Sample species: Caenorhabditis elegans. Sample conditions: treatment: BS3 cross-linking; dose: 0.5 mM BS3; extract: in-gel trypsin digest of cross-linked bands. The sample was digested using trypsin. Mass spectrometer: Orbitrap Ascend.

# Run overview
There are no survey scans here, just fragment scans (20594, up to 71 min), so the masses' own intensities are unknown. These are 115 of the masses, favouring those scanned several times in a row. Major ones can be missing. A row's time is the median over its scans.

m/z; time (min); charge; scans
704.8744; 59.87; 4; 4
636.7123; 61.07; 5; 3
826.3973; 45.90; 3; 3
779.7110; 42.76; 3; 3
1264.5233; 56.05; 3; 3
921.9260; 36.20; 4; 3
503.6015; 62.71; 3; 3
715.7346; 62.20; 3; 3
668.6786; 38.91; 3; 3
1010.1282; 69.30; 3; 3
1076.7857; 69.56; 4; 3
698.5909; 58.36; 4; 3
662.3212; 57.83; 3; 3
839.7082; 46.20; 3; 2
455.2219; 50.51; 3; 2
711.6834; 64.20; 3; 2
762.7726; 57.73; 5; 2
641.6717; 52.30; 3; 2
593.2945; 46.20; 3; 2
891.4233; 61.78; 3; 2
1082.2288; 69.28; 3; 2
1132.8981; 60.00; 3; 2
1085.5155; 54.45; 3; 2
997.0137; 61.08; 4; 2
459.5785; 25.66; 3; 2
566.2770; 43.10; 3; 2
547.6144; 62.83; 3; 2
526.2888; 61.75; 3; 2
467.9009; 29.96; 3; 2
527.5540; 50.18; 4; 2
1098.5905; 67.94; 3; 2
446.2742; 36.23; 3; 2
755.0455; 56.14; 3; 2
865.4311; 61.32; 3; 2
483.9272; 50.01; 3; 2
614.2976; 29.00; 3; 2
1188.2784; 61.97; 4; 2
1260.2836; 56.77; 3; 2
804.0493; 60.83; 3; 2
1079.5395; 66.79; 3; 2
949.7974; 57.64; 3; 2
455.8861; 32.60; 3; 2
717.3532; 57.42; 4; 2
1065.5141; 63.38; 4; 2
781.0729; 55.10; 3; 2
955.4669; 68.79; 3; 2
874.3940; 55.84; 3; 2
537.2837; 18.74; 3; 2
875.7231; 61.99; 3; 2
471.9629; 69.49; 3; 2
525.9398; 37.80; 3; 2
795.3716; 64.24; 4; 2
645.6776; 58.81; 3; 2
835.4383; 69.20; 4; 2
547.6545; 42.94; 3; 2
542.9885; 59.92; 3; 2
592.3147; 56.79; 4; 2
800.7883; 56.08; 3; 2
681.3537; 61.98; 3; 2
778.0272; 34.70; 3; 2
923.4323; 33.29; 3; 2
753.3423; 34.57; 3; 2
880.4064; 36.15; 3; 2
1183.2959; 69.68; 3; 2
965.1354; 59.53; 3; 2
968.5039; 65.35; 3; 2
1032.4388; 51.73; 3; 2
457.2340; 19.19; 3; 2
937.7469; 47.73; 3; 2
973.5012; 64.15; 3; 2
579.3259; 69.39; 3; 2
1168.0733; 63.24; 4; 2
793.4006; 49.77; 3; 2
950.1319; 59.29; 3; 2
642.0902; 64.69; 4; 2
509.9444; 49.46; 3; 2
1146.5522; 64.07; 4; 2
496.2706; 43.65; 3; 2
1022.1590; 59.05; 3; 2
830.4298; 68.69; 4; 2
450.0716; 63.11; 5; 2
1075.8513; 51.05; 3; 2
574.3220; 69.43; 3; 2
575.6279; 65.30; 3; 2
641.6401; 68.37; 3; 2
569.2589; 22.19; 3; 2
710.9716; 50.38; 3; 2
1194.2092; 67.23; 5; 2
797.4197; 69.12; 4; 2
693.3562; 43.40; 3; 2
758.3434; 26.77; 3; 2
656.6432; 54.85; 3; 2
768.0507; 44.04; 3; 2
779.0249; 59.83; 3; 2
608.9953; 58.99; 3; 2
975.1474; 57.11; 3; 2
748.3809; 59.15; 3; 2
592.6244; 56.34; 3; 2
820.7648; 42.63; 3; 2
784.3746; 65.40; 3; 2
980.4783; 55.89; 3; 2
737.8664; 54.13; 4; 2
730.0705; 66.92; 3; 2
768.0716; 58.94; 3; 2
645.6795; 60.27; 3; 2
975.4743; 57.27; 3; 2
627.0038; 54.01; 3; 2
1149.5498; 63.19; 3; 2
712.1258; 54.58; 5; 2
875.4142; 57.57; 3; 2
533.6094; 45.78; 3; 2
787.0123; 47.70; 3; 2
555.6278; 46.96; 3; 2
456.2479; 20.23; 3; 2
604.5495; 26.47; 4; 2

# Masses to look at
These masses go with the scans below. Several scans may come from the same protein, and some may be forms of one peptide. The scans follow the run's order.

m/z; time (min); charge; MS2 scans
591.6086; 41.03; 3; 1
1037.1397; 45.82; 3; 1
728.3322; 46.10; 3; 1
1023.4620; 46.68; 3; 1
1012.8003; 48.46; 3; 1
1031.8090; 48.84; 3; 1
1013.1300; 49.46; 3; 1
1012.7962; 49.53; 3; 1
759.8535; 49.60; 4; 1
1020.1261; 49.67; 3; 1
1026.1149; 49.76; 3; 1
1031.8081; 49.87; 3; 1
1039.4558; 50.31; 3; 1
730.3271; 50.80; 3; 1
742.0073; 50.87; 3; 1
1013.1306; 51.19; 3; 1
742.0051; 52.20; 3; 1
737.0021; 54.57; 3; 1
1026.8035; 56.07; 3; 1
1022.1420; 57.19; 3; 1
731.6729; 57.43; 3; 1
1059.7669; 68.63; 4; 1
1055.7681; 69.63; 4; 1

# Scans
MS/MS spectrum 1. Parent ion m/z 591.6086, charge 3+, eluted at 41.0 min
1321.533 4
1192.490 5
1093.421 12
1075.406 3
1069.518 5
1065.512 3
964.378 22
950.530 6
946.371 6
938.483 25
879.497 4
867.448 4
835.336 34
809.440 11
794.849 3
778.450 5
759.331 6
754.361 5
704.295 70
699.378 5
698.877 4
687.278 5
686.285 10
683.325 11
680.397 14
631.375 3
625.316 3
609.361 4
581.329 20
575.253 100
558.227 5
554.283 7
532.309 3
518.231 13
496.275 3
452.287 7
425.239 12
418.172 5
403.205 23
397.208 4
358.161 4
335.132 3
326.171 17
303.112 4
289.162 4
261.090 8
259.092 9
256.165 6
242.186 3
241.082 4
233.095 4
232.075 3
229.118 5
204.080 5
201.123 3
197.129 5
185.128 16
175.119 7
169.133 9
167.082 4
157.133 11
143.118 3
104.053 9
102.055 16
Marked peaks: 175.119 [y1 +R] | 289.162 [y2 +N] | 403.205 [y3 +N] | 518.231 [y4 +D] | 575.253 [y5 +G] | 704.295 [y6 +E] | 835.336 [y7 +M] | 418.172 [y7++] | 964.378 [y8 +E] | 1093.421 [y9 +E] | 1192.490 [y10 +V] | 1321.533 [y11 +E] | 759.331 [y13++ +PV] | 794.849 [y14++ +A] | 185.128 [b2 +LA] | 256.165 [b3 +A] | 452.287 [b5 +PV] | 581.329 [b6 +E] | 680.397 [b7 +V] | 809.440 [b8 +E] | 938.483 [b9 +E] | 1069.518 [b10 +M] | 558.227 [y5-NH3] | 686.285 [y6-H2O] | 946.371 [y8-H2O] | 1075.406 [y9-H2O] | 157.133 [a2] | 169.133 [internal PV-CO] | 197.129 [internal PV] | 201.123 [internal VE-CO] | 229.118 [internal VE] | 233.095 [internal EM-CO] | 241.082 [internal EE-H2O] | 259.092 [internal EE] | 261.090 [internal EM] | 326.171 [internal PVE] | 358.161 [internal EVE] | 397.208 [internal APVE] | 425.239 [internal PVEV] | 554.283 [internal PVEVE] | 683.325 [internal PVEVEE] | 102.055 [Imm-E] | 104.053 [Imm-M]
Proposed peptide: LAAPVEVEEMEGDNNR
Confidence in the match: 99%

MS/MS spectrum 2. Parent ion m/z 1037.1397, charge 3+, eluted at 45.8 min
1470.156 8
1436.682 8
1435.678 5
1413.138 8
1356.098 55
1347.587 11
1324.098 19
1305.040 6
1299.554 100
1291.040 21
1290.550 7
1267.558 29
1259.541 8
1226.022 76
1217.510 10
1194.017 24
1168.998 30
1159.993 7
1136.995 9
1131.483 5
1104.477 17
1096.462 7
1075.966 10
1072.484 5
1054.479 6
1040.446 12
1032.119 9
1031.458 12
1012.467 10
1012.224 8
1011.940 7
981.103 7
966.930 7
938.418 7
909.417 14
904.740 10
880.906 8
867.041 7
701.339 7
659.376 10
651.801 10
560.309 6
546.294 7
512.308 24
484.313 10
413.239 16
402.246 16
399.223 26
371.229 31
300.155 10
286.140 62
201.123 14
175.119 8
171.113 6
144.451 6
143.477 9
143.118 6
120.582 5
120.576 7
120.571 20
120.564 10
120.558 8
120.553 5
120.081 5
Marked peaks: 175.119 [y1 +R] | 402.246 [y3 +VQ] | 651.801 [y10++] | 701.339 [y11++ +V] | 909.417 [y14++ +ETE(cam)] | 966.930 [y15++ +D] | 1040.446 [y16++ +M(ox)] | 1104.477 [y17++ +Q] | 1168.998 [y18++ +E] | 1226.022 [y19++ +N] | 1299.554 [y20++ +F] | 1356.098 [y21++ +L] | 1470.156 [y23++ +DI] | 171.113 [b2 +VA] | 286.140 [b3 +D] | 399.223 [b4 +I] | 512.308 [b5 +L] | 659.376 [b6 +F] | 1072.484 [y17-CH4SO++] | 1136.995 [y18-CH4SO++] | 1194.017 [y19-CH4SO++] | 1217.510 [y19-NH3++] | 1267.558 [y20-CH4SO++] | 1290.550 [y20-H2O++] | 1291.040 [y20-NH3++] | 1324.098 [y21-CH4SO++] | 1347.587 [y21-NH3++] | 143.118 [a2] | 371.229 [a4] | 484.313 [a5] | 1031.458 [p-NH3+++] | 300.155 [internal ADI] | 413.239 [internal ADIL] | 120.081 [Imm-F]
Proposed peptide: VADILFNEQM(ox)DETE(cam)VEERNEQDVQR
Confidence in the match: 25%
Lower-ranked matches: VADILFNEQM(ox)DE(cam)TEVEERNEQDVQR [25%]; VADILFNEQM(ox)D(cam)ETEVEERNEQDVQR [15%]

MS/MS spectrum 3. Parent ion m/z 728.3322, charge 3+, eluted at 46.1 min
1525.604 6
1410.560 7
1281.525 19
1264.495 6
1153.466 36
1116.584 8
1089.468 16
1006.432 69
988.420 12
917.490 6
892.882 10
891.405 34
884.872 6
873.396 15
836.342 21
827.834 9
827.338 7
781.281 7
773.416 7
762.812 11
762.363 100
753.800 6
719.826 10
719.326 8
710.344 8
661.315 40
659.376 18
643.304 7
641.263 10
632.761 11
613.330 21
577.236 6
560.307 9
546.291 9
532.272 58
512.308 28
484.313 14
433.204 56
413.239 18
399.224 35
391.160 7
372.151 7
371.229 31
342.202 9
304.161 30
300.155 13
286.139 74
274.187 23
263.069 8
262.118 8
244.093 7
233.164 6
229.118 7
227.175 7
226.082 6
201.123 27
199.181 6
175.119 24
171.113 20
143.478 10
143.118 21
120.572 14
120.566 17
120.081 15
Marked peaks: 175.119 [y1 +R] | 304.161 [y2 +E] | 433.204 [y3 +E] | 532.272 [y4 +V] | 661.315 [y5 +E] | 762.363 [y6 +T] | 891.405 [y7 +E] | 1006.432 [y8 +D] | 1153.466 [y9 +M(ox)] | 577.236 [y9++] | 1281.525 [y10 +Q] | 641.263 [y10++] | 1410.560 [y11 +E] | 762.812 [y12++ +N] | 836.342 [y13++ +F] | 892.882 [y14++ +L] | 171.113 [b2 +VA] | 286.139 [b3 +D] | 399.224 [b4 +I] | 512.308 [b5 +L] | 659.376 [b6 +F] | 773.416 [b7 +N] | 643.304 [y5-H2O] | 873.396 [y7-H2O] | 988.420 [y8-H2O] | 1089.468 [y9-CH4SO] | 1264.495 [y10-NH3] | 753.800 [y12-H2O++] | 827.338 [y13-H2O++] | 827.834 [y13-NH3++] | 143.118 [a2] | 371.229 [a4] | 484.313 [a5] | 199.181 [internal IL-CO] | 201.123 [internal DI-CO] | 226.082 [internal NE-H2O] | 227.175 [internal IL] | 229.118 [internal DI] | 244.093 [internal NE] | 262.118 [internal FN] | 263.069 [internal M(ox)D] | 300.155 [internal ADI] | 342.202 [internal DIL] | 372.151 [internal NEQ] | 391.160 [internal FNE] | 413.239 [internal ADIL] | 120.081 [Imm-F]
Proposed peptide: VADILFNEQM(ox)DETEVEER
Confidence in the match: 99%

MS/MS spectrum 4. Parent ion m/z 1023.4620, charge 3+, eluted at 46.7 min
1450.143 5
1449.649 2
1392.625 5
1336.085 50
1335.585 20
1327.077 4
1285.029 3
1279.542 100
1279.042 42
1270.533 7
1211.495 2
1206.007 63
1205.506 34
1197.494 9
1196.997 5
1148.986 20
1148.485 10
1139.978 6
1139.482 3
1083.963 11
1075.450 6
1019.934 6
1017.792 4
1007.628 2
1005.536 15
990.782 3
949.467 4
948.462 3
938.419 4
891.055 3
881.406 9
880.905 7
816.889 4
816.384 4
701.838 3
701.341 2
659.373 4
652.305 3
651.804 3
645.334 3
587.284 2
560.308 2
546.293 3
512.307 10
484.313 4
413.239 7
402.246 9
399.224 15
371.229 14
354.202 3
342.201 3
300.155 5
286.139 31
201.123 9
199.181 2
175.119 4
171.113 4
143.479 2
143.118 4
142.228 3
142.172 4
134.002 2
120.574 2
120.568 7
Compared with scan 3, this peptide measures about 885.39 Da heavier. The peaks in common include that scan's b2, b3, b4, b5, b6 and y1. Shifted by that mass, divided by the ion's charge: that scan's y9++ to 1019.934 (y16++ here), y10++ to 1083.963 (y17++ here), y12++ to 1205.506 (y19++ here), y13++ to 1279.042 (y20++ here), y14++ to 1335.585 (y21++ here).
Marked peaks: 175.119 [y1 +R] | 402.246 [y3 +VQ] | 645.334 [y5 +QD] | 587.284 [y9++] | 651.804 [y10++ +E] | 701.341 [y11++ +V] | 816.384 [y13++ +TE] | 880.905 [y14++ +E] | 938.419 [y15++ +D] | 1019.934 [y16++ +M(diox)] | 1083.963 [y17++ +Q] | 1148.485 [y18++ +E] | 1205.506 [y19++ +N] | 1279.042 [y20++ +F] | 1335.585 [y21++ +L] | 1449.649 [y23++ +DI] | 171.113 [b2 +VA] | 286.139 [b3 +D] | 399.224 [b4 +I] | 512.307 [b5 +L] | 659.373 [b6 +F] | 1075.450 [y17-NH3++] | 1139.978 [y18-NH3++] | 1196.997 [y19-NH3++] | 1270.533 [y20-NH3++] | 1327.077 [y21-NH3++] | 143.118 [a2] | 371.229 [a4] | 484.313 [a5] | 1017.792 [p-NH3+++] | 300.155 [internal ADI] | 342.201 [internal DIL] | 413.239 [internal ADIL] | 652.305 [y10++ 13C] | 701.838 [y11++ 13C] | 816.889 [y13++ 13C] | 881.406 [y14++ 13C] | 1148.986 [y18++ 13C] | 1197.494 [y19-NH3++ 13C] | 1206.007 [y19++ 13C] | 1279.542 [y20++ 13C] | 1336.085 [y21++ 13C] | 1450.143 [y23++ 13C]
Proposed peptide: VADILFNEQM(diox)DETEVEERNEQDVQR
Confidence in the match: 90%

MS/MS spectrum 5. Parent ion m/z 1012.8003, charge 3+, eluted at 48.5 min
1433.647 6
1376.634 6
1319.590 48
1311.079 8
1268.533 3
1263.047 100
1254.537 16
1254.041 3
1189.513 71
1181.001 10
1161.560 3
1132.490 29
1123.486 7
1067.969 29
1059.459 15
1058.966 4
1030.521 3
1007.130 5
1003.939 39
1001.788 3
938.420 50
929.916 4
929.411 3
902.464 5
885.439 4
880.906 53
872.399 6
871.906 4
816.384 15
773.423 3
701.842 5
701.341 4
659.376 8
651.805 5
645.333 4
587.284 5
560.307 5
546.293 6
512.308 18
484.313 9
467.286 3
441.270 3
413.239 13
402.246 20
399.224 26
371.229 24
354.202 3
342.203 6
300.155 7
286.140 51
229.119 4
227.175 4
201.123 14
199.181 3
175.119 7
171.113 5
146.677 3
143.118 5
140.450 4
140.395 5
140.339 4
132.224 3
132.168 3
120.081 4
Against scan 4, the neutral mass is about 31.99 Da lighter. The peaks in common include that scan's y3, y5, y9++, y10++, y11++, y13++, y14++ and y15++. Shifted by that mass, divided by the ion's charge: scan 4's y16++ to 1003.939, y17++ to 1067.969, y18++ to 1132.490, y19++ to 1189.513, y20++ to 1263.047.
Marked peaks: 175.119 [y1 +R] | 402.246 [y3 +VQ] | 645.333 [y5 +QD] | 587.284 [y9++] | 651.805 [y10++ +E] | 701.341 [y11++ +V] | 816.384 [y13++ +TE] | 880.906 [y14++ +E] | 938.420 [y15++ +D] | 1003.939 [y16++ +M] | 1067.969 [y17++ +Q] | 1132.490 [y18++ +E] | 1189.513 [y19++ +N] | 1263.047 [y20++ +F] | 1319.590 [y21++ +L] | 1433.647 [y23++ +DI] | 171.113 [b2 +VA] | 286.140 [b3 +D] | 399.224 [b4 +I] | 512.308 [b5 +L] | 659.376 [b6 +F] | 773.423 [b7 +N] | 902.464 [b8 +E] | 1030.521 [b9 +Q] | 1161.560 [b10 +M] | 871.906 [y14-H2O++] | 872.399 [y14-NH3++] | 929.411 [y15-H2O++] | 1058.966 [y17-H2O++] | 1059.459 [y17-NH3++] | 1181.001 [y19-NH3++] | 1254.041 [y20-H2O++] | 1254.537 [y20-NH3++] | 1311.079 [y21-NH3++] | 885.439 [b8-NH3] | 143.118 [a2] | 371.229 [a4] | 484.313 [a5] | 1007.130 [p-NH3+++] | 199.181 [internal IL-CO] | 201.123 [internal DI-CO] | 227.175 [internal IL] | 229.119 [internal DI] | 300.155 [internal ADI] | 342.203 [internal DIL] | 413.239 [internal ADIL] | 120.081 [Imm-F] | 701.842 [y11++ 13C] | 929.916 [y15-H2O++ 13C]
Proposed peptide: VADILFNEQMDETEVEERNEQDVQR
Confidence in the match: 99%

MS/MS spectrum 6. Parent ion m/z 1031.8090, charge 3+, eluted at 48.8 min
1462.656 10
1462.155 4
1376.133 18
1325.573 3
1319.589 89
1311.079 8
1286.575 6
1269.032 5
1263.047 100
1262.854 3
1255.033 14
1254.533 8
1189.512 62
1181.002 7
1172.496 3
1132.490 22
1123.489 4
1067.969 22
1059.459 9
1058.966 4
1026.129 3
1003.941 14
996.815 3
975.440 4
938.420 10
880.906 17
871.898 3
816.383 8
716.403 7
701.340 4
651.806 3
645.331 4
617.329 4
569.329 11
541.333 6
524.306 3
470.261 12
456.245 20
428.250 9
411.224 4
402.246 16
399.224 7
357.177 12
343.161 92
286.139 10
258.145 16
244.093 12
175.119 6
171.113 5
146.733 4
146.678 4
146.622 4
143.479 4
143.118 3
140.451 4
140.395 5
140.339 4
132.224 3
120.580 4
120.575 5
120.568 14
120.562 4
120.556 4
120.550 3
Against scan 5, the neutral mass is about 57.03 Da heavier. The peaks in common include that scan's y14++, y15++, y16++, y17++, y18++, y19++, y20++ and y21++. Moved by the same mass, divided by the ion's charge: that scan's b3 to 343.161, b4 to 456.245, b5 to 569.329, b6 to 716.403, y23++ to 1462.155.
Marked peaks: 175.119 [y1 +R] | 402.246 [y3 +VQ] | 645.331 [y5 +QD] | 651.806 [y10++] | 701.340 [y11++ +V] | 816.383 [y13++ +TE] | 880.906 [y14++ +E] | 938.420 [y15++ +D] | 1003.941 [y16++ +M] | 1067.969 [y17++ +Q] | 1132.490 [y18++ +E] | 1189.512 [y19++ +N] | 1263.047 [y20++ +F] | 1319.589 [y21++ +L] | 1376.133 [y22++ +I] | 1462.155 [y23++ +D(cam)] | 171.113 [b2 +VA] | 343.161 [b3 +D(cam)] | 456.245 [b4 +I] | 569.329 [b5 +L] | 716.403 [b6 +F] | 1462.656 [b12] | 871.898 [y14-H2O++] | 1058.966 [y17-H2O++] | 1059.459 [y17-NH3++] | 1123.489 [y18-H2O++] | 1181.002 [y19-NH3++] | 1254.533 [y20-NH3++] | 1311.079 [y21-NH3++] | 143.118 [a2] | 428.250 [a4] | 541.333 [a5] | 1026.129 [p-NH3+++] | 244.093 [internal AD(cam)] | 258.145 [internal D(cam)I-CO] | 286.139 [internal D(cam)I] | 357.177 [internal AD(cam)I] | 399.224 [internal D(cam)IL] | 470.261 [internal AD(cam)IL] | 1255.033 [y20-NH3++ 13C]
Proposed peptide: VAD(cam)ILFNEQMDETEVEERNEQDVQR
Confidence in the match: 85%

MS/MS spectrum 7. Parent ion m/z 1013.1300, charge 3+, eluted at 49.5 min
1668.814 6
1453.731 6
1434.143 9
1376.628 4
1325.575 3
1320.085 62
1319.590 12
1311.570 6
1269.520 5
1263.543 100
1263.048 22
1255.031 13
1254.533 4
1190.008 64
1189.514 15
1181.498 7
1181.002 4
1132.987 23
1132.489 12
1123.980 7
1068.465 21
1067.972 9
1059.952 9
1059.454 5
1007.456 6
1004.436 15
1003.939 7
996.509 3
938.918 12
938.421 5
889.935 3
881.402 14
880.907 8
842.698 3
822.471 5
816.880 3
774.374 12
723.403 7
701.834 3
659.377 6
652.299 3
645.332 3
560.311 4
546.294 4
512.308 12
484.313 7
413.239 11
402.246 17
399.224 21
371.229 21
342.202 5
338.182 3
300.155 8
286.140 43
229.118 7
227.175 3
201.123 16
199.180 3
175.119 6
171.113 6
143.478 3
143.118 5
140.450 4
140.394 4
Against scan 5, this peptide measures about 0.99 Da heavier. Shared peaks include scan 5's b2, b3, b4, b5, b6, y1, y3 and y5. Moved by the same mass, divided by the ion's charge: scan 5's y10++ to 652.299, y11++ to 701.834, y13++ to 816.880, y14++ to 881.402, y15++ to 938.918.
Marked peaks: 175.119 [y1 +R] | 402.246 [y3 +VQ] | 645.332 [y5 +QD] | 774.374 [y6 +E] | 652.299 [y10++] | 701.834 [y11++ +V] | 816.880 [y13++ +TE] | 881.402 [y14++ +E] | 938.918 [y15++ +D] | 1004.436 [y16++ +M] | 1068.465 [y17++ +Q] | 1132.987 [y18++ +E] | 1190.008 [y19++ +N] | 1263.543 [y20++ +F] | 1320.085 [y21++ +L] | 1376.628 [y22++ +I] | 1434.143 [y23++ +D] | 171.113 [b2 +VA] | 286.140 [b3 +D] | 399.224 [b4 +I] | 512.308 [b5 +L] | 659.377 [b6 +F] | 1059.454 [y17-H2O++] | 1059.952 [y17-NH3++] | 1181.002 [y19-H2O++] | 1181.498 [y19-NH3++] | 1254.533 [y20-H2O++] | 1255.031 [y20-NH3++] | 1311.570 [y21-NH3++] | 143.118 [a2] | 371.229 [a4] | 484.313 [a5] | 1007.456 [p-NH3+++] | 199.180 [internal IL-CO] | 201.123 [internal DI-CO] | 227.175 [internal IL] | 229.118 [internal DI] | 300.155 [internal ADI] | 342.202 [internal DIL] | 413.239 [internal ADIL]
Proposed peptide: VADILFNEQMDETEVEERN(deam)EQDVQR
Confidence in the match: 95%

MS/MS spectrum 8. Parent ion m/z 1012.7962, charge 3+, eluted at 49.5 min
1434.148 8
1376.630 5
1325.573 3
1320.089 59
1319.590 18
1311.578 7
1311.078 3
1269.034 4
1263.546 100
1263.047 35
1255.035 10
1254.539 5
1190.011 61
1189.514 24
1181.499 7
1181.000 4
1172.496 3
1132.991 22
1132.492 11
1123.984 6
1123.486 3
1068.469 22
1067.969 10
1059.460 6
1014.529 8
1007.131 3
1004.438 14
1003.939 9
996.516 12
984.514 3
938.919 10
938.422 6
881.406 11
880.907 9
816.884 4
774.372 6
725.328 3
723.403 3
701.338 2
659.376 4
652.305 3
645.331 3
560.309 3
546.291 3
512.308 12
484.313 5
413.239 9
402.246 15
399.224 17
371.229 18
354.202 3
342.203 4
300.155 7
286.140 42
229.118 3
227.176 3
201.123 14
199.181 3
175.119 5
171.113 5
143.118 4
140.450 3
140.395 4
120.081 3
The same precursor as scan 5. Shared peaks include scan 5's y14++, y15++, y16++, y17++, y18++, y19++, y20++ and y21++.
Marked peaks: 175.119 [y1 +R] | 402.246 [y3 +VQ] | 645.331 [y5 +QD] | 774.372 [y6 +E] | 701.338 [y11++] | 880.907 [y14++ +ETE] | 938.422 [y15++ +D] | 1003.939 [y16++ +M] | 1067.969 [y17++ +Q] | 1132.492 [y18++ +E] | 1189.514 [y19++ +N] | 1263.047 [y20++ +F] | 1319.590 [y21++ +L] | 171.113 [b2 +VA] | 286.140 [b3 +D] | 399.224 [b4 +I] | 512.308 [b5 +L] | 659.376 [b6 +F] | 1059.460 [y17-NH3++] | 1123.984 [y18-NH3++] | 1181.000 [y19-NH3++] | 1254.539 [y20-NH3++] | 1311.078 [y21-NH3++] | 143.118 [a2] | 371.229 [a4] | 484.313 [a5] | 1007.131 [p-NH3+++] | 300.155 [internal ADI] | 342.203 [internal DIL] | 413.239 [internal ADIL] | 120.081 [Imm-F] | 881.406 [y14++ 13C] | 938.919 [y15++ 13C] | 1004.438 [y16++ 13C] | 1068.469 [y17++ 13C] | 1132.991 [y18++ 13C] | 1181.499 [y19-NH3++ 13C] | 1190.011 [y19++ 13C] | 1255.035 [y20-NH3++ 13C] | 1263.546 [y20++ 13C] | 1311.578 [y21-NH3++ 13C]
Proposed peptide: VADILFNEQMDETEVEERNEQDVQR
Confidence in the match: 99%

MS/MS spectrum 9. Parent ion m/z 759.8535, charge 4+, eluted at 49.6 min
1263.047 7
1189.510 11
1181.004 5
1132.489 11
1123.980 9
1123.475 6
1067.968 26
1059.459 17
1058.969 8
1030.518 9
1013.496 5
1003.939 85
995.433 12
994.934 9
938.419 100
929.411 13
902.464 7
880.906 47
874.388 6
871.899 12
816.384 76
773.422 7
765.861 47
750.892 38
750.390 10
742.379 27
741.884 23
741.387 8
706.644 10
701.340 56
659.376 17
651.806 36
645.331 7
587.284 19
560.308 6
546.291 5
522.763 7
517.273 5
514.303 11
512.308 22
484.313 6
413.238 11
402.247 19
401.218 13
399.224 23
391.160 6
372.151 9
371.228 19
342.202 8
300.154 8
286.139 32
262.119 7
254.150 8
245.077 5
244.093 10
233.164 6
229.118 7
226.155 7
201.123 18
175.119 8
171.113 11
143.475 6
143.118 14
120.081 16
The same neutral mass as scan 5, at another charge. Recurring here: scan 5's y13++, y14++, y15++, y16++, y17++, y18++, y19++ and y20++.
Marked peaks: 175.119 [y1 +R] | 402.247 [y3 +VQ] | 517.273 [y4 +D] | 645.331 [y5 +Q] | 522.763 [y8++ +RNE] | 587.284 [y9++ +E] | 651.806 [y10++ +E] | 701.340 [y11++ +V] | 765.861 [y12++ +E] | 816.384 [y13++ +T] | 880.906 [y14++ +E] | 938.419 [y15++ +D] | 1003.939 [y16++ +M] | 1067.968 [y17++ +Q] | 1132.489 [y18++ +E] | 1189.510 [y19++ +N] | 1263.047 [y20++ +F] | 171.113 [b2 +VA] | 286.139 [b3 +D] | 399.224 [b4 +I] | 512.308 [b5 +L] | 659.376 [b6 +F] | 773.422 [b7 +N] | 902.464 [b8 +E] | 1030.518 [b9 +Q] | 871.899 [y14-H2O++] | 929.411 [y15-H2O++] | 994.934 [y16-H2O++] | 995.433 [y16-NH3++] | 1058.969 [y17-H2O++] | 1059.459 [y17-NH3++] | 1123.475 [y18-H2O++] | 1123.980 [y18-NH3++] | 1181.004 [y19-NH3++] | 1013.496 [b9-NH3] | 143.118 [a2] | 371.228 [a4] | 484.313 [a5] | 201.123 [internal DI-CO] | 229.118 [internal DI] | 244.093 [internal NE] | 245.077 [internal DE] | 262.119 [internal FN] | 300.154 [internal ADI] | 342.202 [internal DIL] | 372.151 [internal NEQ] | 391.160 [internal FNE] | 413.238 [internal ADIL] | 120.081 [Imm-F]
Proposed peptide: VADILFNEQMDETEVEERNEQDVQR
Confidence in the match: 99%

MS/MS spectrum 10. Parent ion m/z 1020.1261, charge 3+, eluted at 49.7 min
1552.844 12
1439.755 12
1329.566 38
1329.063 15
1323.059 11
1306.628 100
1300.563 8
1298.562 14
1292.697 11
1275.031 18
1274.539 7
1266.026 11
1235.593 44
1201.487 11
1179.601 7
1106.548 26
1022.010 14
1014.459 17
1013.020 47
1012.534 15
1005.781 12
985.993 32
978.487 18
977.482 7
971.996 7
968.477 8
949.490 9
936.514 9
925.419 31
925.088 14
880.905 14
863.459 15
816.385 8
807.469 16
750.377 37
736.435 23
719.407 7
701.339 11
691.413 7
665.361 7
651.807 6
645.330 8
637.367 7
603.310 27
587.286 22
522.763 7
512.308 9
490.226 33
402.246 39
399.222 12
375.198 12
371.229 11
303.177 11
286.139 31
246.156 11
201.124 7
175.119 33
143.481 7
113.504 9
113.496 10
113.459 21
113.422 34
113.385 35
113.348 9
Against scan 9, the neutral mass is about 21.97 Da heavier. The peaks in common include that scan's y3, y5, y8++, y9++, y10++, y11++, y13++ and y14++.
Marked peaks: 175.119 [y1 +R] | 303.177 [y2 +Q] | 402.246 [y3 +V] | 645.330 [y5 +QD] | 522.763 [y8++ +RNE] | 587.286 [y9++ +E] | 651.807 [y10++ +E] | 701.339 [y11++ +V] | 816.385 [y13++ +TE] | 880.905 [y14++ +E] | 925.088 [y22+++] | 286.139 [b3 +VAD] | 399.222 [b4 +I] | 512.308 [b5 +L] | 1298.562 [b11] | 1329.063 [b22++] | 371.229 [a4] | 1014.459 [p-NH3+++] | 925.419 [y22+++ 13C] | 1329.566 [b22++ 13C]
Proposed peptide: VADILFNEQMDETEVEERNEQDVQR with a sodium ion in place of a proton (+21.982 Da); the site is not settled
Confidence in the match: 90%

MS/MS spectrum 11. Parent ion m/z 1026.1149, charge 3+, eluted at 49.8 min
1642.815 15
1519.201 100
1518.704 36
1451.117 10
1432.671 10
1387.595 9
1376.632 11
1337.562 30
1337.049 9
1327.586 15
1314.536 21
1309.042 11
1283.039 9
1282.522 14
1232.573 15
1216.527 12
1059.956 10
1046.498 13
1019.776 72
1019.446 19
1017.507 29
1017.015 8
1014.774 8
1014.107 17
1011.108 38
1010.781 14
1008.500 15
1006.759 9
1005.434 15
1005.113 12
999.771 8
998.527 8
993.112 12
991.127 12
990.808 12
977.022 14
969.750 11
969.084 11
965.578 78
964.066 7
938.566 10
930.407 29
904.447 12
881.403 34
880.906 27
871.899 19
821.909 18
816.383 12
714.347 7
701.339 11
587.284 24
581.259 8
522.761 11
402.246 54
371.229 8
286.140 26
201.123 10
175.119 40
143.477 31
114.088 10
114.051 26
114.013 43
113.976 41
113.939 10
Marked peaks: 175.119 [y1 +R] | 402.246 [y3 +VQ] | 522.761 [y8++] | 587.284 [y9++ +E] | 701.339 [y11++ +VE] | 816.383 [y13++ +TE] | 880.906 [y14++ +E] | 286.140 [b3 +VAD] | 1387.595 [b23++] | 871.899 [y14-H2O++] | 881.403 [y14++ 13C]
Proposed peptide: VADILFNEQM(ox)DETEVEERNEQDVQR plus an aluminium ion in place of three protons (+23.958 Da), site not determined
Confidence in the match: 40%

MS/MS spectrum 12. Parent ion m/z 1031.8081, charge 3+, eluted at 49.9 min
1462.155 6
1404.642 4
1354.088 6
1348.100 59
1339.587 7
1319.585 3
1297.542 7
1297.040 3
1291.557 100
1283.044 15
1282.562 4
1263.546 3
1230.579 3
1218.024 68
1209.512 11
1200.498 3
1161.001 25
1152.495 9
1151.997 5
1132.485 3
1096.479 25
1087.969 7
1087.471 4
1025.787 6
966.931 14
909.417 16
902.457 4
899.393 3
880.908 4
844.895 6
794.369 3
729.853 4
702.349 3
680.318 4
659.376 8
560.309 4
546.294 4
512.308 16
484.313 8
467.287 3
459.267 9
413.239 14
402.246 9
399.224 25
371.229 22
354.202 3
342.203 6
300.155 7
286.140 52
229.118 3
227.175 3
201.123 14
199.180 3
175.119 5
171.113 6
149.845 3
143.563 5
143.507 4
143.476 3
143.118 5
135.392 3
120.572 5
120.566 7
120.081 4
The same precursor as scan 6. A modification may sit on another residue here, which would move the fragments between the two sites. Shared peaks include scan 6's b2, y1, y3 and y23++.
Marked peaks: 175.119 [y1 +R] | 402.246 [y3 +VQ] | 702.349 [y5 +QD(cam)] | 1230.579 [y9] | 680.318 [y10++ +E] | 729.853 [y11++ +V] | 794.369 [y12++ +E] | 844.895 [y13++ +T] | 909.417 [y14++ +E] | 966.931 [y15++ +D] | 1096.479 [y17++ +QM] | 1161.001 [y18++ +E] | 1218.024 [y19++ +N] | 1291.557 [y20++ +F] | 1348.100 [y21++ +L] | 1404.642 [y22++ +I] | 1462.155 [y23++ +D] | 171.113 [b2 +VA] | 286.140 [b3 +D] | 399.224 [b4 +I] | 512.308 [b5 +L] | 659.376 [b6 +F] | 902.457 [b8 +NE] | 1087.471 [y17-H2O++] | 1087.969 [y17-NH3++] | 1151.997 [y18-H2O++] | 1152.495 [y18-NH3++] | 1209.512 [y19-NH3++] | 1282.562 [y20-H2O++] | 1283.044 [y20-NH3++] | 1339.587 [y21-NH3++] | 143.118 [a2] | 371.229 [a4] | 484.313 [a5] | 199.180 [internal IL-CO] | 201.123 [internal DI-CO] | 227.175 [internal IL] | 229.118 [internal DI] | 300.155 [internal ADI] | 342.203 [internal DIL] | 413.239 [internal ADIL] | 120.081 [Imm-F]
Proposed peptide: VADILFNEQMDETEVEERNEQD(cam)VQR
Confidence in the match: 60%

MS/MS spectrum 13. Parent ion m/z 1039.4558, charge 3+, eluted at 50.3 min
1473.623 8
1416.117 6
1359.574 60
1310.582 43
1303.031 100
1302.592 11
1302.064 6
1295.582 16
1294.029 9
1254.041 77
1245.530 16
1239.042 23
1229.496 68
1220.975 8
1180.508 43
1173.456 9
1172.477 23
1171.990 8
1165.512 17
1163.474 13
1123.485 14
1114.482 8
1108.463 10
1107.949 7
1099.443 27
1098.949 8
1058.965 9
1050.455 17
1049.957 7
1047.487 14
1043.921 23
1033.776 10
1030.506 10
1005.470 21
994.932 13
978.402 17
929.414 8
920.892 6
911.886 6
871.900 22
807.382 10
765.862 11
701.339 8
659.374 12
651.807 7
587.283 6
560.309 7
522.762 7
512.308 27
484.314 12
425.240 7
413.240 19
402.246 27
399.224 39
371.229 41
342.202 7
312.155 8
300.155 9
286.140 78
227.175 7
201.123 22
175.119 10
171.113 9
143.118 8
Against scan 6, this peptide measures about 22.94 Da heavier. Shared peaks include that scan's b2, y1, y3, y10++ and y11++. Shifted by that mass, divided by the ion's charge: scan 6's y23++ to 1473.623.
Marked peaks: 175.119 [y1 +R] | 402.246 [y3 +VQ] | 522.762 [y8++] | 587.283 [y9++ +E] | 1302.592 [y10 +E] | 651.807 [y10++] | 701.339 [y11++ +V] | 765.862 [y12++ +E] | 920.892 [y14++ +ET(ph)] | 978.402 [y15++ +D] | 1043.921 [y16++ +M] | 1107.949 [y17++ +Q] | 1172.477 [y18++ +E] | 1229.496 [y19++ +N] | 1303.031 [y20++ +F] | 1359.574 [y21++ +L] | 1416.117 [y22++ +I] | 1473.623 [y23++ +D] | 171.113 [b2 +VA] | 286.140 [b3 +D] | 399.224 [b4 +I] | 512.308 [b5 +L] | 659.374 [b6 +F] | 1171.990 [b19++] | 807.382 [y13-H3PO4++] | 871.900 [y14-H3PO4++] | 911.886 [y14-H2O++] | 929.414 [y15-H3PO4++] | 994.932 [y16-H3PO4++] | 1058.965 [y17-H3PO4++] | 1098.949 [y17-H2O++] | 1099.443 [y17-NH3++] | 1123.485 [y18-H3PO4++] | 1180.508 [y19-H3PO4++] | 1220.975 [y19-NH3++] | 1254.041 [y20-H3PO4++] | 1294.029 [y20-H2O++] | 1310.582 [y21-H3PO4++] | 1163.474 [b19-NH3++] | 143.118 [a2] | 371.229 [a4] | 484.314 [a5] | 1033.776 [p-NH3+++] | 227.175 [internal IL] | 300.155 [internal ADI] | 342.202 [internal DIL] | 413.240 [internal ADIL]
Proposed peptide: VADILFNEQMDET(ph)EVEERNEQDVQR
Confidence in the match: 98%

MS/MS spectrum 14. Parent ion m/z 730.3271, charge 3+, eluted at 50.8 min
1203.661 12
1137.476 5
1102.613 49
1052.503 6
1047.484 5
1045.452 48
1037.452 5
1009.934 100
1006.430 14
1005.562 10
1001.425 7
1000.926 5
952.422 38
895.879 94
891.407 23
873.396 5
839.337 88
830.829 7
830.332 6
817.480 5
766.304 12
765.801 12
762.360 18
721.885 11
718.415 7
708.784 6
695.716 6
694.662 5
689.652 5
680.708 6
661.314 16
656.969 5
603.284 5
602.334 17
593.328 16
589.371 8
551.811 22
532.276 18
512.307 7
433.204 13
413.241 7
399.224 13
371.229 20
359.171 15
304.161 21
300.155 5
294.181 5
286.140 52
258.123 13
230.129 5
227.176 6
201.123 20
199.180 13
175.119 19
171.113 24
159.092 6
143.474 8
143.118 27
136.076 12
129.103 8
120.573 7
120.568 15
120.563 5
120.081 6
Against scan 10, the neutral mass is about 869.40 Da lighter. Shared peaks include that scan's b3, b4, b5 and y1.
Marked peaks: 175.119 [y1 +R] | 304.161 [y2 +E] | 433.204 [y3 +E] | 532.276 [y4 +V] | 661.314 [y5 +E] | 762.360 [y6 +T] | 891.407 [y7 +E] | 1006.430 [y8 +D] | 1137.476 [y9 +M] | 708.784 [y11++ +E(na)Q] | 765.801 [y12++ +N] | 839.337 [y13++ +F] | 895.879 [y14++ +L] | 952.422 [y15++ +I] | 1009.934 [y16++ +D] | 1045.452 [y17++ +A] | 171.113 [b2 +VA] | 286.140 [b3 +D] | 399.224 [b4 +I] | 512.307 [b5 +L] | 1052.503 [b9] | 258.123 [y4-NH3++] | 873.396 [y7-H2O] | 830.332 [y13-H2O++] | 830.829 [y13-NH3++] | 1000.926 [y16-H2O++] | 1001.425 [y16-NH3++] | 143.118 [a2] | 371.229 [a4] | 199.180 [internal IL-CO] | 227.176 [internal IL] | 300.155 [internal ADI] | 413.241 [internal ADIL] | 120.081 [Imm-F] | 766.304 [y12++ 13C]
Proposed peptide: VADILFNEQMDETEVEER with a sodium ion in place of a proton (+21.982 Da); the site is not settled
Confidence in the match: 90%

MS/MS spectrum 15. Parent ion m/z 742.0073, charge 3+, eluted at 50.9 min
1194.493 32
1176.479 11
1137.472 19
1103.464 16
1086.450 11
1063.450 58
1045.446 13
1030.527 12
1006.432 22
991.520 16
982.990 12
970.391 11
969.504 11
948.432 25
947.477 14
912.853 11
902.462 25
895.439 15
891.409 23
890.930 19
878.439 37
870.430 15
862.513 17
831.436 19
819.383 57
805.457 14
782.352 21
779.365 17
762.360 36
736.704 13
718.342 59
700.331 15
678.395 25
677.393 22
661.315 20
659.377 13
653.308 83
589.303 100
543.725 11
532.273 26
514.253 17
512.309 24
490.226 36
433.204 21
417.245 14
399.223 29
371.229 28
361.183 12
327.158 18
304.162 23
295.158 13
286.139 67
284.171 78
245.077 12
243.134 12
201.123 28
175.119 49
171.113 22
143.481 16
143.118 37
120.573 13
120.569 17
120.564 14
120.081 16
Marked peaks: 175.119 [y1 +R] | 361.183 [y2 +E(cam)] | 490.226 [y3 +E] | 718.342 [y5 +EV] | 819.383 [y6 +T] | 948.432 [y7 +E] | 1063.450 [y8 +D] | 1194.493 [y9 +M] | 171.113 [b2 +VA] | 286.139 [b3 +D] | 399.223 [b4 +I] | 512.309 [b5 +L] | 659.377 [b6 +F] | 902.462 [b8 +NE] | 1030.527 [b9 +Q] | 700.331 [y5-H2O] | 1045.446 [y8-H2O] | 1176.479 [y9-H2O] | 143.118 [a2] | 371.229 [a4] | 245.077 [internal DE] | 120.081 [Imm-F]
Proposed peptide: VADILFNEQMDETEVEE(cam)R
Confidence in the match: 20%
Lower-ranked matches: VADILFNEQMDETEVE(cam)ER [15%]; VADILFNEQMD(cam)ETEVEER [15%]; VADILFNEQMDETE(cam)VEER [15%]

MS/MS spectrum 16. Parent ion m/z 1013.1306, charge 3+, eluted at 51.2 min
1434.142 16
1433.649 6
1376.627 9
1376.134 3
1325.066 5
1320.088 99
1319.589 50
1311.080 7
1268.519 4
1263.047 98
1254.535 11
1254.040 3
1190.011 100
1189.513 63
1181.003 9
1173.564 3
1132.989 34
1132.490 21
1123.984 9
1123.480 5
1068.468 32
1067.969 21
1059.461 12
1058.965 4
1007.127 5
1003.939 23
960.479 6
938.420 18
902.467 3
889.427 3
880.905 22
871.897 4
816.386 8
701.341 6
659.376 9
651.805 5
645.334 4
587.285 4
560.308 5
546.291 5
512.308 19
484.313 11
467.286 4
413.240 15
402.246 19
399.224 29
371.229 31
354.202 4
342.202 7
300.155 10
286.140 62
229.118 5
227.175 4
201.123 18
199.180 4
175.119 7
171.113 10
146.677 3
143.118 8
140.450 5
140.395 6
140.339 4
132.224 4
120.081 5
Marked peaks: 175.119 [y1 +R] | 402.246 [y3 +VQ] | 645.334 [y5 +QD] | 1173.564 [y9] | 587.285 [y9++] | 651.805 [y10++ +E] | 701.341 [y11++ +V] | 816.386 [y13++ +TE] | 880.905 [y14++ +E] | 938.420 [y15++ +D] | 1003.939 [y16++ +M] | 1067.969 [y17++ +Q] | 1132.490 [y18++ +E] | 1189.513 [y19++ +N] | 1263.047 [y20++ +F] | 1319.589 [y21++ +L] | 1376.134 [y22++ +I] | 1433.649 [y23++ +D] | 171.113 [b2 +VA] | 286.140 [b3 +D] | 399.224 [b4 +I] | 512.308 [b5 +L] | 659.376 [b6 +F] | 902.467 [b8 +NE] | 871.897 [y14-H2O++] | 1058.965 [y17-H2O++] | 1059.461 [y17-NH3++] | 1123.984 [y18-NH3++] | 1181.003 [y19-NH3++] | 1254.040 [y20-H2O++] | 1254.535 [y20-NH3++] | 1311.080 [y21-NH3++] | 143.118 [a2] | 371.229 [a4] | 484.313 [a5] | 1007.127 [p-NH3+++] | 199.180 [internal IL-CO] | 201.123 [internal DI-CO] | 227.175 [internal IL] | 229.118 [internal DI] | 300.155 [internal ADI] | 342.202 [internal DIL] | 413.240 [internal ADIL] | 120.081 [Imm-F] | 1068.468 [y17++ 13C] | 1132.989 [y18++ 13C] | 1190.011 [y19++ 13C] | 1320.088 [y21++ 13C] | 1376.627 [y22++ 13C] | 1434.142 [y23++ 13C]
Proposed peptide: VADILFNEQMDETEVEERNEQDVQR as its M+1 isotope
Confidence in the match: 90%

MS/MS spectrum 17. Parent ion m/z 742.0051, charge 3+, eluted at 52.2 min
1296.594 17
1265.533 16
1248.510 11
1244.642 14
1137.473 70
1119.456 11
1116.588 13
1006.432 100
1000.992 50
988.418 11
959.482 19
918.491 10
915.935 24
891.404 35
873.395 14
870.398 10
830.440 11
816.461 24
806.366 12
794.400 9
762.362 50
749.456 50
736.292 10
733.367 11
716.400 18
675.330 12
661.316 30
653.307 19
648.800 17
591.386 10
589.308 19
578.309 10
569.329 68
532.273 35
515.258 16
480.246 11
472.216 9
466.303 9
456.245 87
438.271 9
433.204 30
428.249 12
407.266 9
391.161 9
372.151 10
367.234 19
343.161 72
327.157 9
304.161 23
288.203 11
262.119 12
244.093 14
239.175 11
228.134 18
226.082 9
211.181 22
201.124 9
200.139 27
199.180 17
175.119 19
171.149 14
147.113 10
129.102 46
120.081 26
Compared with scan 14, the neutral mass is about 35.03 Da heavier. The peaks in common include scan 14's y2, y3, y4, y5, y6, y7, y8 and y9.
Marked peaks: 175.119 [y1 +R] | 304.161 [y2 +E] | 433.204 [y3 +E] | 532.273 [y4 +V] | 661.316 [y5 +E] | 762.362 [y6 +T] | 891.404 [y7 +E] | 1006.432 [y8 +D] | 1137.473 [y9 +M] | 1265.533 [y10 +Q] | 228.134 [b2 +(cam)-VA] | 343.161 [b3 +D] | 456.245 [b4 +I] | 569.329 [b5 +L] | 716.400 [b6 +F] | 830.440 [b7 +N] | 959.482 [b8 +E] | 873.395 [y7-H2O] | 988.418 [y8-H2O] | 1119.456 [y9-H2O] | 1248.510 [y10-NH3] | 129.102 [a1] | 200.139 [a2] | 428.249 [a4] | 226.082 [internal NE-H2O] | 244.093 [internal NE] | 262.119 [internal FN] | 372.151 [internal NEQ] | 391.161 [internal FNE] | 120.081 [Imm-F]
Proposed peptide: (cam)-VADILFNEQMDETEVEER
Confidence in the match: 75%

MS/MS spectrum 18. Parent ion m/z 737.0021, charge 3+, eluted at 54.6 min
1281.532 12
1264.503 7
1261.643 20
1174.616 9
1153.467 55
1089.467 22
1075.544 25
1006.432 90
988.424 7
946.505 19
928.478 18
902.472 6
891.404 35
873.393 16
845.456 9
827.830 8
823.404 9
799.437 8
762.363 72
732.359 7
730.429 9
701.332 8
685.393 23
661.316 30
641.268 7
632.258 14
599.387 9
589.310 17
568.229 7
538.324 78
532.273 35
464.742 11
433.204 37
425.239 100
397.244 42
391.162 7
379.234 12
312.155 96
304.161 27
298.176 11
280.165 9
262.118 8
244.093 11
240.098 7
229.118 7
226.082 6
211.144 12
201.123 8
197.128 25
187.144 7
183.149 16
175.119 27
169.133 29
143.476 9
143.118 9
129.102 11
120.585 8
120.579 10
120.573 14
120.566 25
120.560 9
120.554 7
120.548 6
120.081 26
Relative to scan 3, this peptide measures about 26.01 Da heavier. Recurring here: that scan's y4, y5, y6, y7, y8, y9, y10 and y10++. Moved by the same mass: that scan's b2 to 197.128, b3 to 312.155, b4 to 425.239, b5 to 538.324, b6 to 685.393.
Marked peaks: 175.119 [y1 +R] | 304.161 [y2 +E] | 433.204 [y3 +E] | 532.273 [y4 +V] | 661.316 [y5 +E] | 762.363 [y6 +T] | 891.404 [y7 +E] | 1006.432 [y8 +D] | 1153.467 [y9 +M(ox)] | 1281.532 [y10 +Q] | 641.268 [y10++] | 197.128 [b2 +(+26)-VA] | 312.155 [b3 +D] | 425.239 [b4 +I] | 538.324 [b5 +L] | 685.393 [b6 +F] | 799.437 [b7 +N] | 928.478 [b8 +E] | 873.393 [y7-H2O] | 988.424 [y8-H2O] | 1089.467 [y9-CH4SO] | 568.229 [y9-H2O++] | 1264.503 [y10-NH3] | 632.258 [y10-H2O++] | 827.830 [y13-NH3++] | 169.133 [a2] | 397.244 [a4] | 201.123 [internal DI-CO] | 226.082 [internal NE-H2O] | 229.118 [internal DI] | 244.093 [internal NE] | 262.118 [internal FN] | 391.162 [internal FNE] | 120.081 [Imm-F]
Proposed peptide: (+26)-VADILFNEQM(ox)DETEVEER
Confidence in the match: 90%

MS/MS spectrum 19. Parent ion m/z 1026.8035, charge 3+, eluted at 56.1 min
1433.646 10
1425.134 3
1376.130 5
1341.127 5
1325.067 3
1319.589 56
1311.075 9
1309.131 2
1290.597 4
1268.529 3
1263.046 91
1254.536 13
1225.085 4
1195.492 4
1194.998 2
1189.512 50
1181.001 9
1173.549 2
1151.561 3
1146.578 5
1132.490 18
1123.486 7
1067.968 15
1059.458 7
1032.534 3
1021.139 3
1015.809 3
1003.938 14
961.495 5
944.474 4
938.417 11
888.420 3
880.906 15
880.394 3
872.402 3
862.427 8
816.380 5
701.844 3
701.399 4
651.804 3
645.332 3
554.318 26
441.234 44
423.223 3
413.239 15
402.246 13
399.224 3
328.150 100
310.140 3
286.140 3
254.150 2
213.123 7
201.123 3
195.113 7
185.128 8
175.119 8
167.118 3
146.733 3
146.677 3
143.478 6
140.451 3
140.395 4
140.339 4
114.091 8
Relative to scan 6, the neutral mass is about 15.02 Da lighter. Recurring here: that scan's y15++, y16++, y17++, y18++, y19++, y20++, y21++ and y22++. Shifted by that mass: that scan's b3 to 328.150, b4 to 441.234, b5 to 554.318.
Marked peaks: 175.119 [y1 +R] | 402.246 [y3 +VQ] | 645.332 [y5 +QD] | 888.420 [y7 +NE] | 651.804 [y10++ +EER] | 816.380 [y13++ +TEV] | 880.906 [y14++ +E] | 938.417 [y15++ +D] | 1003.938 [y16++ +M] | 1067.968 [y17++ +Q] | 1132.490 [y18++ +E] | 1189.512 [y19++ +N] | 1263.046 [y20++ +F] | 1319.589 [y21++ +L] | 1376.130 [y22++ +I] | 1433.646 [y23++ +D] | 213.123 [b2 +(ac)-VA] | 328.150 [b3 +D] | 441.234 [b4 +I] | 554.318 [b5 +L] | 944.474 [b8 +FNE] | 1059.458 [y17-NH3++] | 1123.486 [y18-H2O++] | 1181.001 [y19-NH3++] | 1254.536 [y20-NH3++] | 1311.075 [y21-NH3++] | 1425.134 [y23-NH3++] | 195.113 [b2-H2O] | 310.140 [b3-H2O] | 423.223 [b4-H2O] | 114.091 [a1] | 185.128 [a2] | 413.239 [a4]
Proposed peptide: (ac)-VADILFNEQMDETEVEERNEQDVQR
Confidence in the match: 90%

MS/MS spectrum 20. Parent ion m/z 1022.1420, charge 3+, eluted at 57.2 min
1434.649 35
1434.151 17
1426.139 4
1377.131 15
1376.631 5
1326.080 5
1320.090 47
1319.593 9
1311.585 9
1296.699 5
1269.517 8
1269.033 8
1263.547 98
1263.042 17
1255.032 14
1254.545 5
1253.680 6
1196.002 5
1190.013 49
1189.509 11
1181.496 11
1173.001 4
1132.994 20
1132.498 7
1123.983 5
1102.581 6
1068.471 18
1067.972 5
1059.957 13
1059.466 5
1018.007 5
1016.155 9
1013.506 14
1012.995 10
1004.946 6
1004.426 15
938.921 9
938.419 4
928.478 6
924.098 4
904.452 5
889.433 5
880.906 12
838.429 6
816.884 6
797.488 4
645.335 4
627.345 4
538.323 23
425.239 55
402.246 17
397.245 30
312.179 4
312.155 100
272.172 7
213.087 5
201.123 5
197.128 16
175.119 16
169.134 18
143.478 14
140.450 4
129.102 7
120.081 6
Marked peaks: 175.119 [y1 +R] | 402.246 [y3 +VQ] | 645.335 [y5 +QD] | 880.906 [y14++] | 938.419 [y15++ +D] | 1067.972 [y17++ +QM] | 1132.498 [y18++ +E] | 1189.509 [y19++ +N] | 1263.042 [y20++ +F] | 1319.593 [y21++ +L] | 1059.466 [y17-NH3++] | 1123.983 [y18-NH3++] | 1254.545 [y20-NH3++] | 1016.155 [p-H2O+++] | 120.081 [Imm-F] | 938.921 [y15++ 13C]
Proposed peptide: (me2)-VADILFNEQMDETEVEERNEQDVQR
Confidence in the match: 40%

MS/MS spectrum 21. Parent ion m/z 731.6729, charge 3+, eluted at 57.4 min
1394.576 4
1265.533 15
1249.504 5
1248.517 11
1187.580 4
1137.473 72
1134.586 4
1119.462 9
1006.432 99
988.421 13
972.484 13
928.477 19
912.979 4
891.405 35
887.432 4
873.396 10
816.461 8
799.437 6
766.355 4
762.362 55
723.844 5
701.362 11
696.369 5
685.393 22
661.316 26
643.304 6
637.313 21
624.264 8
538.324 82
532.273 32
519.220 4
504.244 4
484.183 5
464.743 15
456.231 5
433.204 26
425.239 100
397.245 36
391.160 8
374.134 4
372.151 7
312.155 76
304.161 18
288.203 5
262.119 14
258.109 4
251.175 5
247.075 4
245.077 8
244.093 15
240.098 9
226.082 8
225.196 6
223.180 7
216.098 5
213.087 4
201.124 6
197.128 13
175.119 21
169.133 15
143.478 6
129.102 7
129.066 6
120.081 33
Relative to scan 18, this peptide measures about 15.99 Da lighter. Shared peaks include scan 18's y1, y2, y3, y4, y5, y6, y7 and y8. Moved by the same mass: that scan's y9 to 1137.473, y10 to 1265.533.
Marked peaks: 175.119 [y1 +R] | 304.161 [y2 +E] | 433.204 [y3 +E] | 532.273 [y4 +V] | 661.316 [y5 +E] | 762.362 [y6 +T] | 891.405 [y7 +E] | 1006.432 [y8 +D] | 1137.473 [y9 +M] | 1265.533 [y10 +Q] | 1394.576 [y11 +E] | 197.128 [b2 +(+26)-VA] | 312.155 [b3 +D] | 425.239 [b4 +I] | 538.324 [b5 +L] | 685.393 [b6 +F] | 799.437 [b7 +N] | 928.477 [b8 +E] | 1187.580 [b10 +QM] | 643.304 [y5-H2O] | 873.396 [y7-H2O] | 988.421 [y8-H2O] | 1119.462 [y9-H2O] | 624.264 [y10-H2O++] | 169.133 [a2] | 397.245 [a4] | 216.098 [internal NE-CO] | 226.082 [internal NE-H2O] | 240.098 [internal EQ-H2O] | 244.093 [internal NE] | 245.077 [internal DE] | 247.075 [internal MD] | 258.109 [internal EQ] | 262.119 [internal FN] | 372.151 [internal NEQ] | 391.160 [internal FNE] | 504.244 [internal LFNE] | 519.220 [internal FNEQ] | 120.081 [Imm-F]
Proposed peptide: (+26)-VADILFNEQMDETEVEER
Confidence in the match: 90%

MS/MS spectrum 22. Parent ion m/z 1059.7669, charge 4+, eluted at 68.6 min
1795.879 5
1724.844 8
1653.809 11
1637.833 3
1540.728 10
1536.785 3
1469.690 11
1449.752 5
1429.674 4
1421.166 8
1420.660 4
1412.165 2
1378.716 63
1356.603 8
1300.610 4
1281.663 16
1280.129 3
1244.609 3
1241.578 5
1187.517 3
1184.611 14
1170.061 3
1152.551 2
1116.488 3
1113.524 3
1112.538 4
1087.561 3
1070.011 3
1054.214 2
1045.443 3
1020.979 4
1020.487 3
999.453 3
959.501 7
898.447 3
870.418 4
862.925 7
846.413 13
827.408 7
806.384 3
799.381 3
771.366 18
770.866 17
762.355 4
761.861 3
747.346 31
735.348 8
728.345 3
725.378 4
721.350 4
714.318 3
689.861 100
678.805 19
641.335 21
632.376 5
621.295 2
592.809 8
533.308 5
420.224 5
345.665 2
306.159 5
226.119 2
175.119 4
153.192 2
Marked peaks: 175.119 [y1 +R] | 306.159 [y2 +M] | 345.665 [y6++] | 747.346 [y7 +G] | 846.413 [y8 +V] | 959.501 [y9 +L] | 1087.561 [y10 +Q] | 1184.611 [y11 +P] | 592.809 [y11++] | 1281.663 [y12 +P] | 641.335 [y12++] | 1378.716 [y13 +P] | 689.861 [y13++] | 1449.752 [y14 +A] | 725.378 [y14++] | 1536.785 [y15 +S] | 1637.833 [y16 +T] | 999.453 [b8] | 1112.538 [b9 +L] | 1241.578 [b10 +E] | 621.295 [b10++] | 1356.603 [b11 +D] | 678.805 [b11++] | 1469.690 [b12 +I] | 735.348 [b12++] | 1540.728 [b13 +A] | 770.866 [b13++] | 1653.809 [b14 +L] | 827.408 [b14++] | 1724.844 [b15 +A] | 862.925 [b15++] | 1795.879 [b16 +A] | 898.447 [b16++] | 1020.487 [b18++ +DE] | 1070.011 [b19++ +V] | 1170.061 [b21++ +AE] | 1429.674 [b26++] | 761.861 [b13-H2O++] | 762.355 [b13-NH3++] | 1420.660 [b26-H2O++] | 1421.166 [b26-NH3++] | 226.119 [internal PQ] | 420.224 [internal PPPQ] | 533.308 [internal PPPQL] | 632.376 [internal PPPQLV] | 771.366 [b13++ 13C]
Proposed peptide: NEQDVQRELEDIALAADEVAELM(ox)TSAPPPQLVGPSAEMR
Confidence in the match: 99%

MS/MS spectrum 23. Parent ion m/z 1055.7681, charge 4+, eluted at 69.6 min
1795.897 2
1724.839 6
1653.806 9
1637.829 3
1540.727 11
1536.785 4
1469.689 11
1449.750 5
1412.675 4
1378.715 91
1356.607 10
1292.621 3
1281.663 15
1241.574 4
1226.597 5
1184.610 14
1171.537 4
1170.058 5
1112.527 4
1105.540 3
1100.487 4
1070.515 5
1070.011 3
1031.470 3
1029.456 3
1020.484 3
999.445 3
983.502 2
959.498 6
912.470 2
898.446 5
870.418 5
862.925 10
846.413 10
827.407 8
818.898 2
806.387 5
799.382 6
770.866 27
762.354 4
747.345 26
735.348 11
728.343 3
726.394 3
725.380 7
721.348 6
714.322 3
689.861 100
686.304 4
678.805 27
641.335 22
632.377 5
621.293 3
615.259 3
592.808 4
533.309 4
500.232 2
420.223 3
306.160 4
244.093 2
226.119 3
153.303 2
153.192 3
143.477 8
Against scan 22, the neutral mass is about 16.00 Da lighter. Shared peaks include scan 22's y12, y12++, y13, y13++, y14, y14++, y15 and y16.
Marked peaks: 306.160 [y2 +MR] | 747.345 [y7] | 846.413 [y8 +V] | 959.498 [y9 +L] | 1184.610 [y11 +PQ] | 592.808 [y11++] | 1281.663 [y12 +P] | 641.335 [y12++] | 1378.715 [y13 +P] | 689.861 [y13++] | 1449.750 [y14 +A] | 725.380 [y14++] | 1536.785 [y15 +S] | 1637.829 [y16 +T] | 244.093 [b2 +NE] | 999.445 [b8] | 500.232 [b8++] | 1112.527 [b9 +L] | 1241.574 [b10 +E] | 621.293 [b10++] | 1356.607 [b11 +D] | 678.805 [b11++] | 1469.689 [b12 +I] | 735.348 [b12++] | 1540.727 [b13 +A] | 770.866 [b13++] | 1653.806 [b14 +L] | 827.407 [b14++] | 1724.839 [b15 +A] | 862.925 [b15++] | 1795.897 [b16 +A] | 898.446 [b16++] | 1020.484 [b18++ +DE] | 1070.011 [b19++ +V] | 1105.540 [b20++ +A] | 1170.058 [b21++ +E] | 1226.597 [b22++ +L] | 762.354 [b13-NH3++] | 818.898 [b14-NH3++] | 1412.675 [b26-H2O++] | 226.119 [internal PQ] | 420.223 [internal PPPQ] | 533.309 [internal PPPQL] | 632.377 [internal PPPQLV] | 1070.515 [b19++ 13C]
Proposed peptide: NEQDVQRELEDIALAADEVAELMTSAPPPQLVGPSAEMR
Confidence in the match: 99%

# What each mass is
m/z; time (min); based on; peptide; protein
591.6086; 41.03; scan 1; LAAPVEVEEMEGDNNR; dpy-26
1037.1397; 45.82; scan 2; VADILFNEQM(ox)DETE(cam)VEERNEQDVQR (only a guess); dpy-26, if the peptide is right
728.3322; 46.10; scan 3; VADILFNEQM(ox)DETEVEER; dpy-26
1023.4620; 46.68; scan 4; VADILFNEQM(diox)DETEVEERNEQDVQR; dpy-26
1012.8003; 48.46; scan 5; VADILFNEQMDETEVEERNEQDVQR; dpy-26
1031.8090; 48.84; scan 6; VAD(cam)ILFNEQMDETEVEERNEQDVQR; dpy-26
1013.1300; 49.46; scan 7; VADILFNEQMDETEVEERN(deam)EQDVQR; dpy-26
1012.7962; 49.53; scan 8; VADILFNEQMDETEVEERNEQDVQR; dpy-26
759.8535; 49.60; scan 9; VADILFNEQMDETEVEERNEQDVQR; dpy-26
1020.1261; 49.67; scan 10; VADILFNEQMDETEVEERNEQDVQR with a sodium ion in place of a proton (+21.982 Da); the site is not settled; dpy-26
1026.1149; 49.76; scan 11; VADILFNEQM(ox)DETEVEERNEQDVQR, carrying an aluminium ion in place of three protons (+23.958 Da) at an undetermined site (only a guess); dpy-26, if the peptide is right
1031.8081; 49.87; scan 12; VADILFNEQMDETEVEERNEQD(cam)VQR (uncertain); dpy-26, if the peptide is right
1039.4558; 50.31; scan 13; VADILFNEQMDET(ph)EVEERNEQDVQR; dpy-26
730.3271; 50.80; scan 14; VADILFNEQMDETEVEER + a sodium ion in place of a proton (+21.982 Da) (site open); dpy-26
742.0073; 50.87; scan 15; VADILFNEQMDETEVEE(cam)R (only a guess); dpy-26, if the peptide is right
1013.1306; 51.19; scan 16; VADILFNEQMDETEVEERNEQDVQR as its M+1 isotope; dpy-26
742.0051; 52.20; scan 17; (cam)-VADILFNEQMDETEVEER (uncertain); dpy-26, if the peptide is right
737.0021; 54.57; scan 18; (+26)-VADILFNEQM(ox)DETEVEER; dpy-26
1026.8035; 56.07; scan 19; (ac)-VADILFNEQMDETEVEERNEQDVQR; dpy-26
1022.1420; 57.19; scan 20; (me2)-VADILFNEQMDETEVEERNEQDVQR (only a guess); dpy-26, if the peptide is right
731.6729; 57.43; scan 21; (+26)-VADILFNEQMDETEVEER; dpy-26
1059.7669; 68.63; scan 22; NEQDVQRELEDIALAADEVAELM(ox)TSAPPPQLVGPSAEMR; dpy-26
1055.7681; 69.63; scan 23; NEQDVQRELEDIALAADEVAELMTSAPPPQLVGPSAEMR; dpy-26

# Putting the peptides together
- Scans 1, 3, 4, 5, 6, 7, 8, 9, 10, 13, 14, 16, 18, 19, 21, 22 and 23: 4 peptides of Condensin complex subunit dpy-26 (dpy-26, G5EGE9). These scans cover residues 665-680 and 685-741 of its 1263 residues. Scans 2, 11, 12, 15, 17 and 20 may belong here too.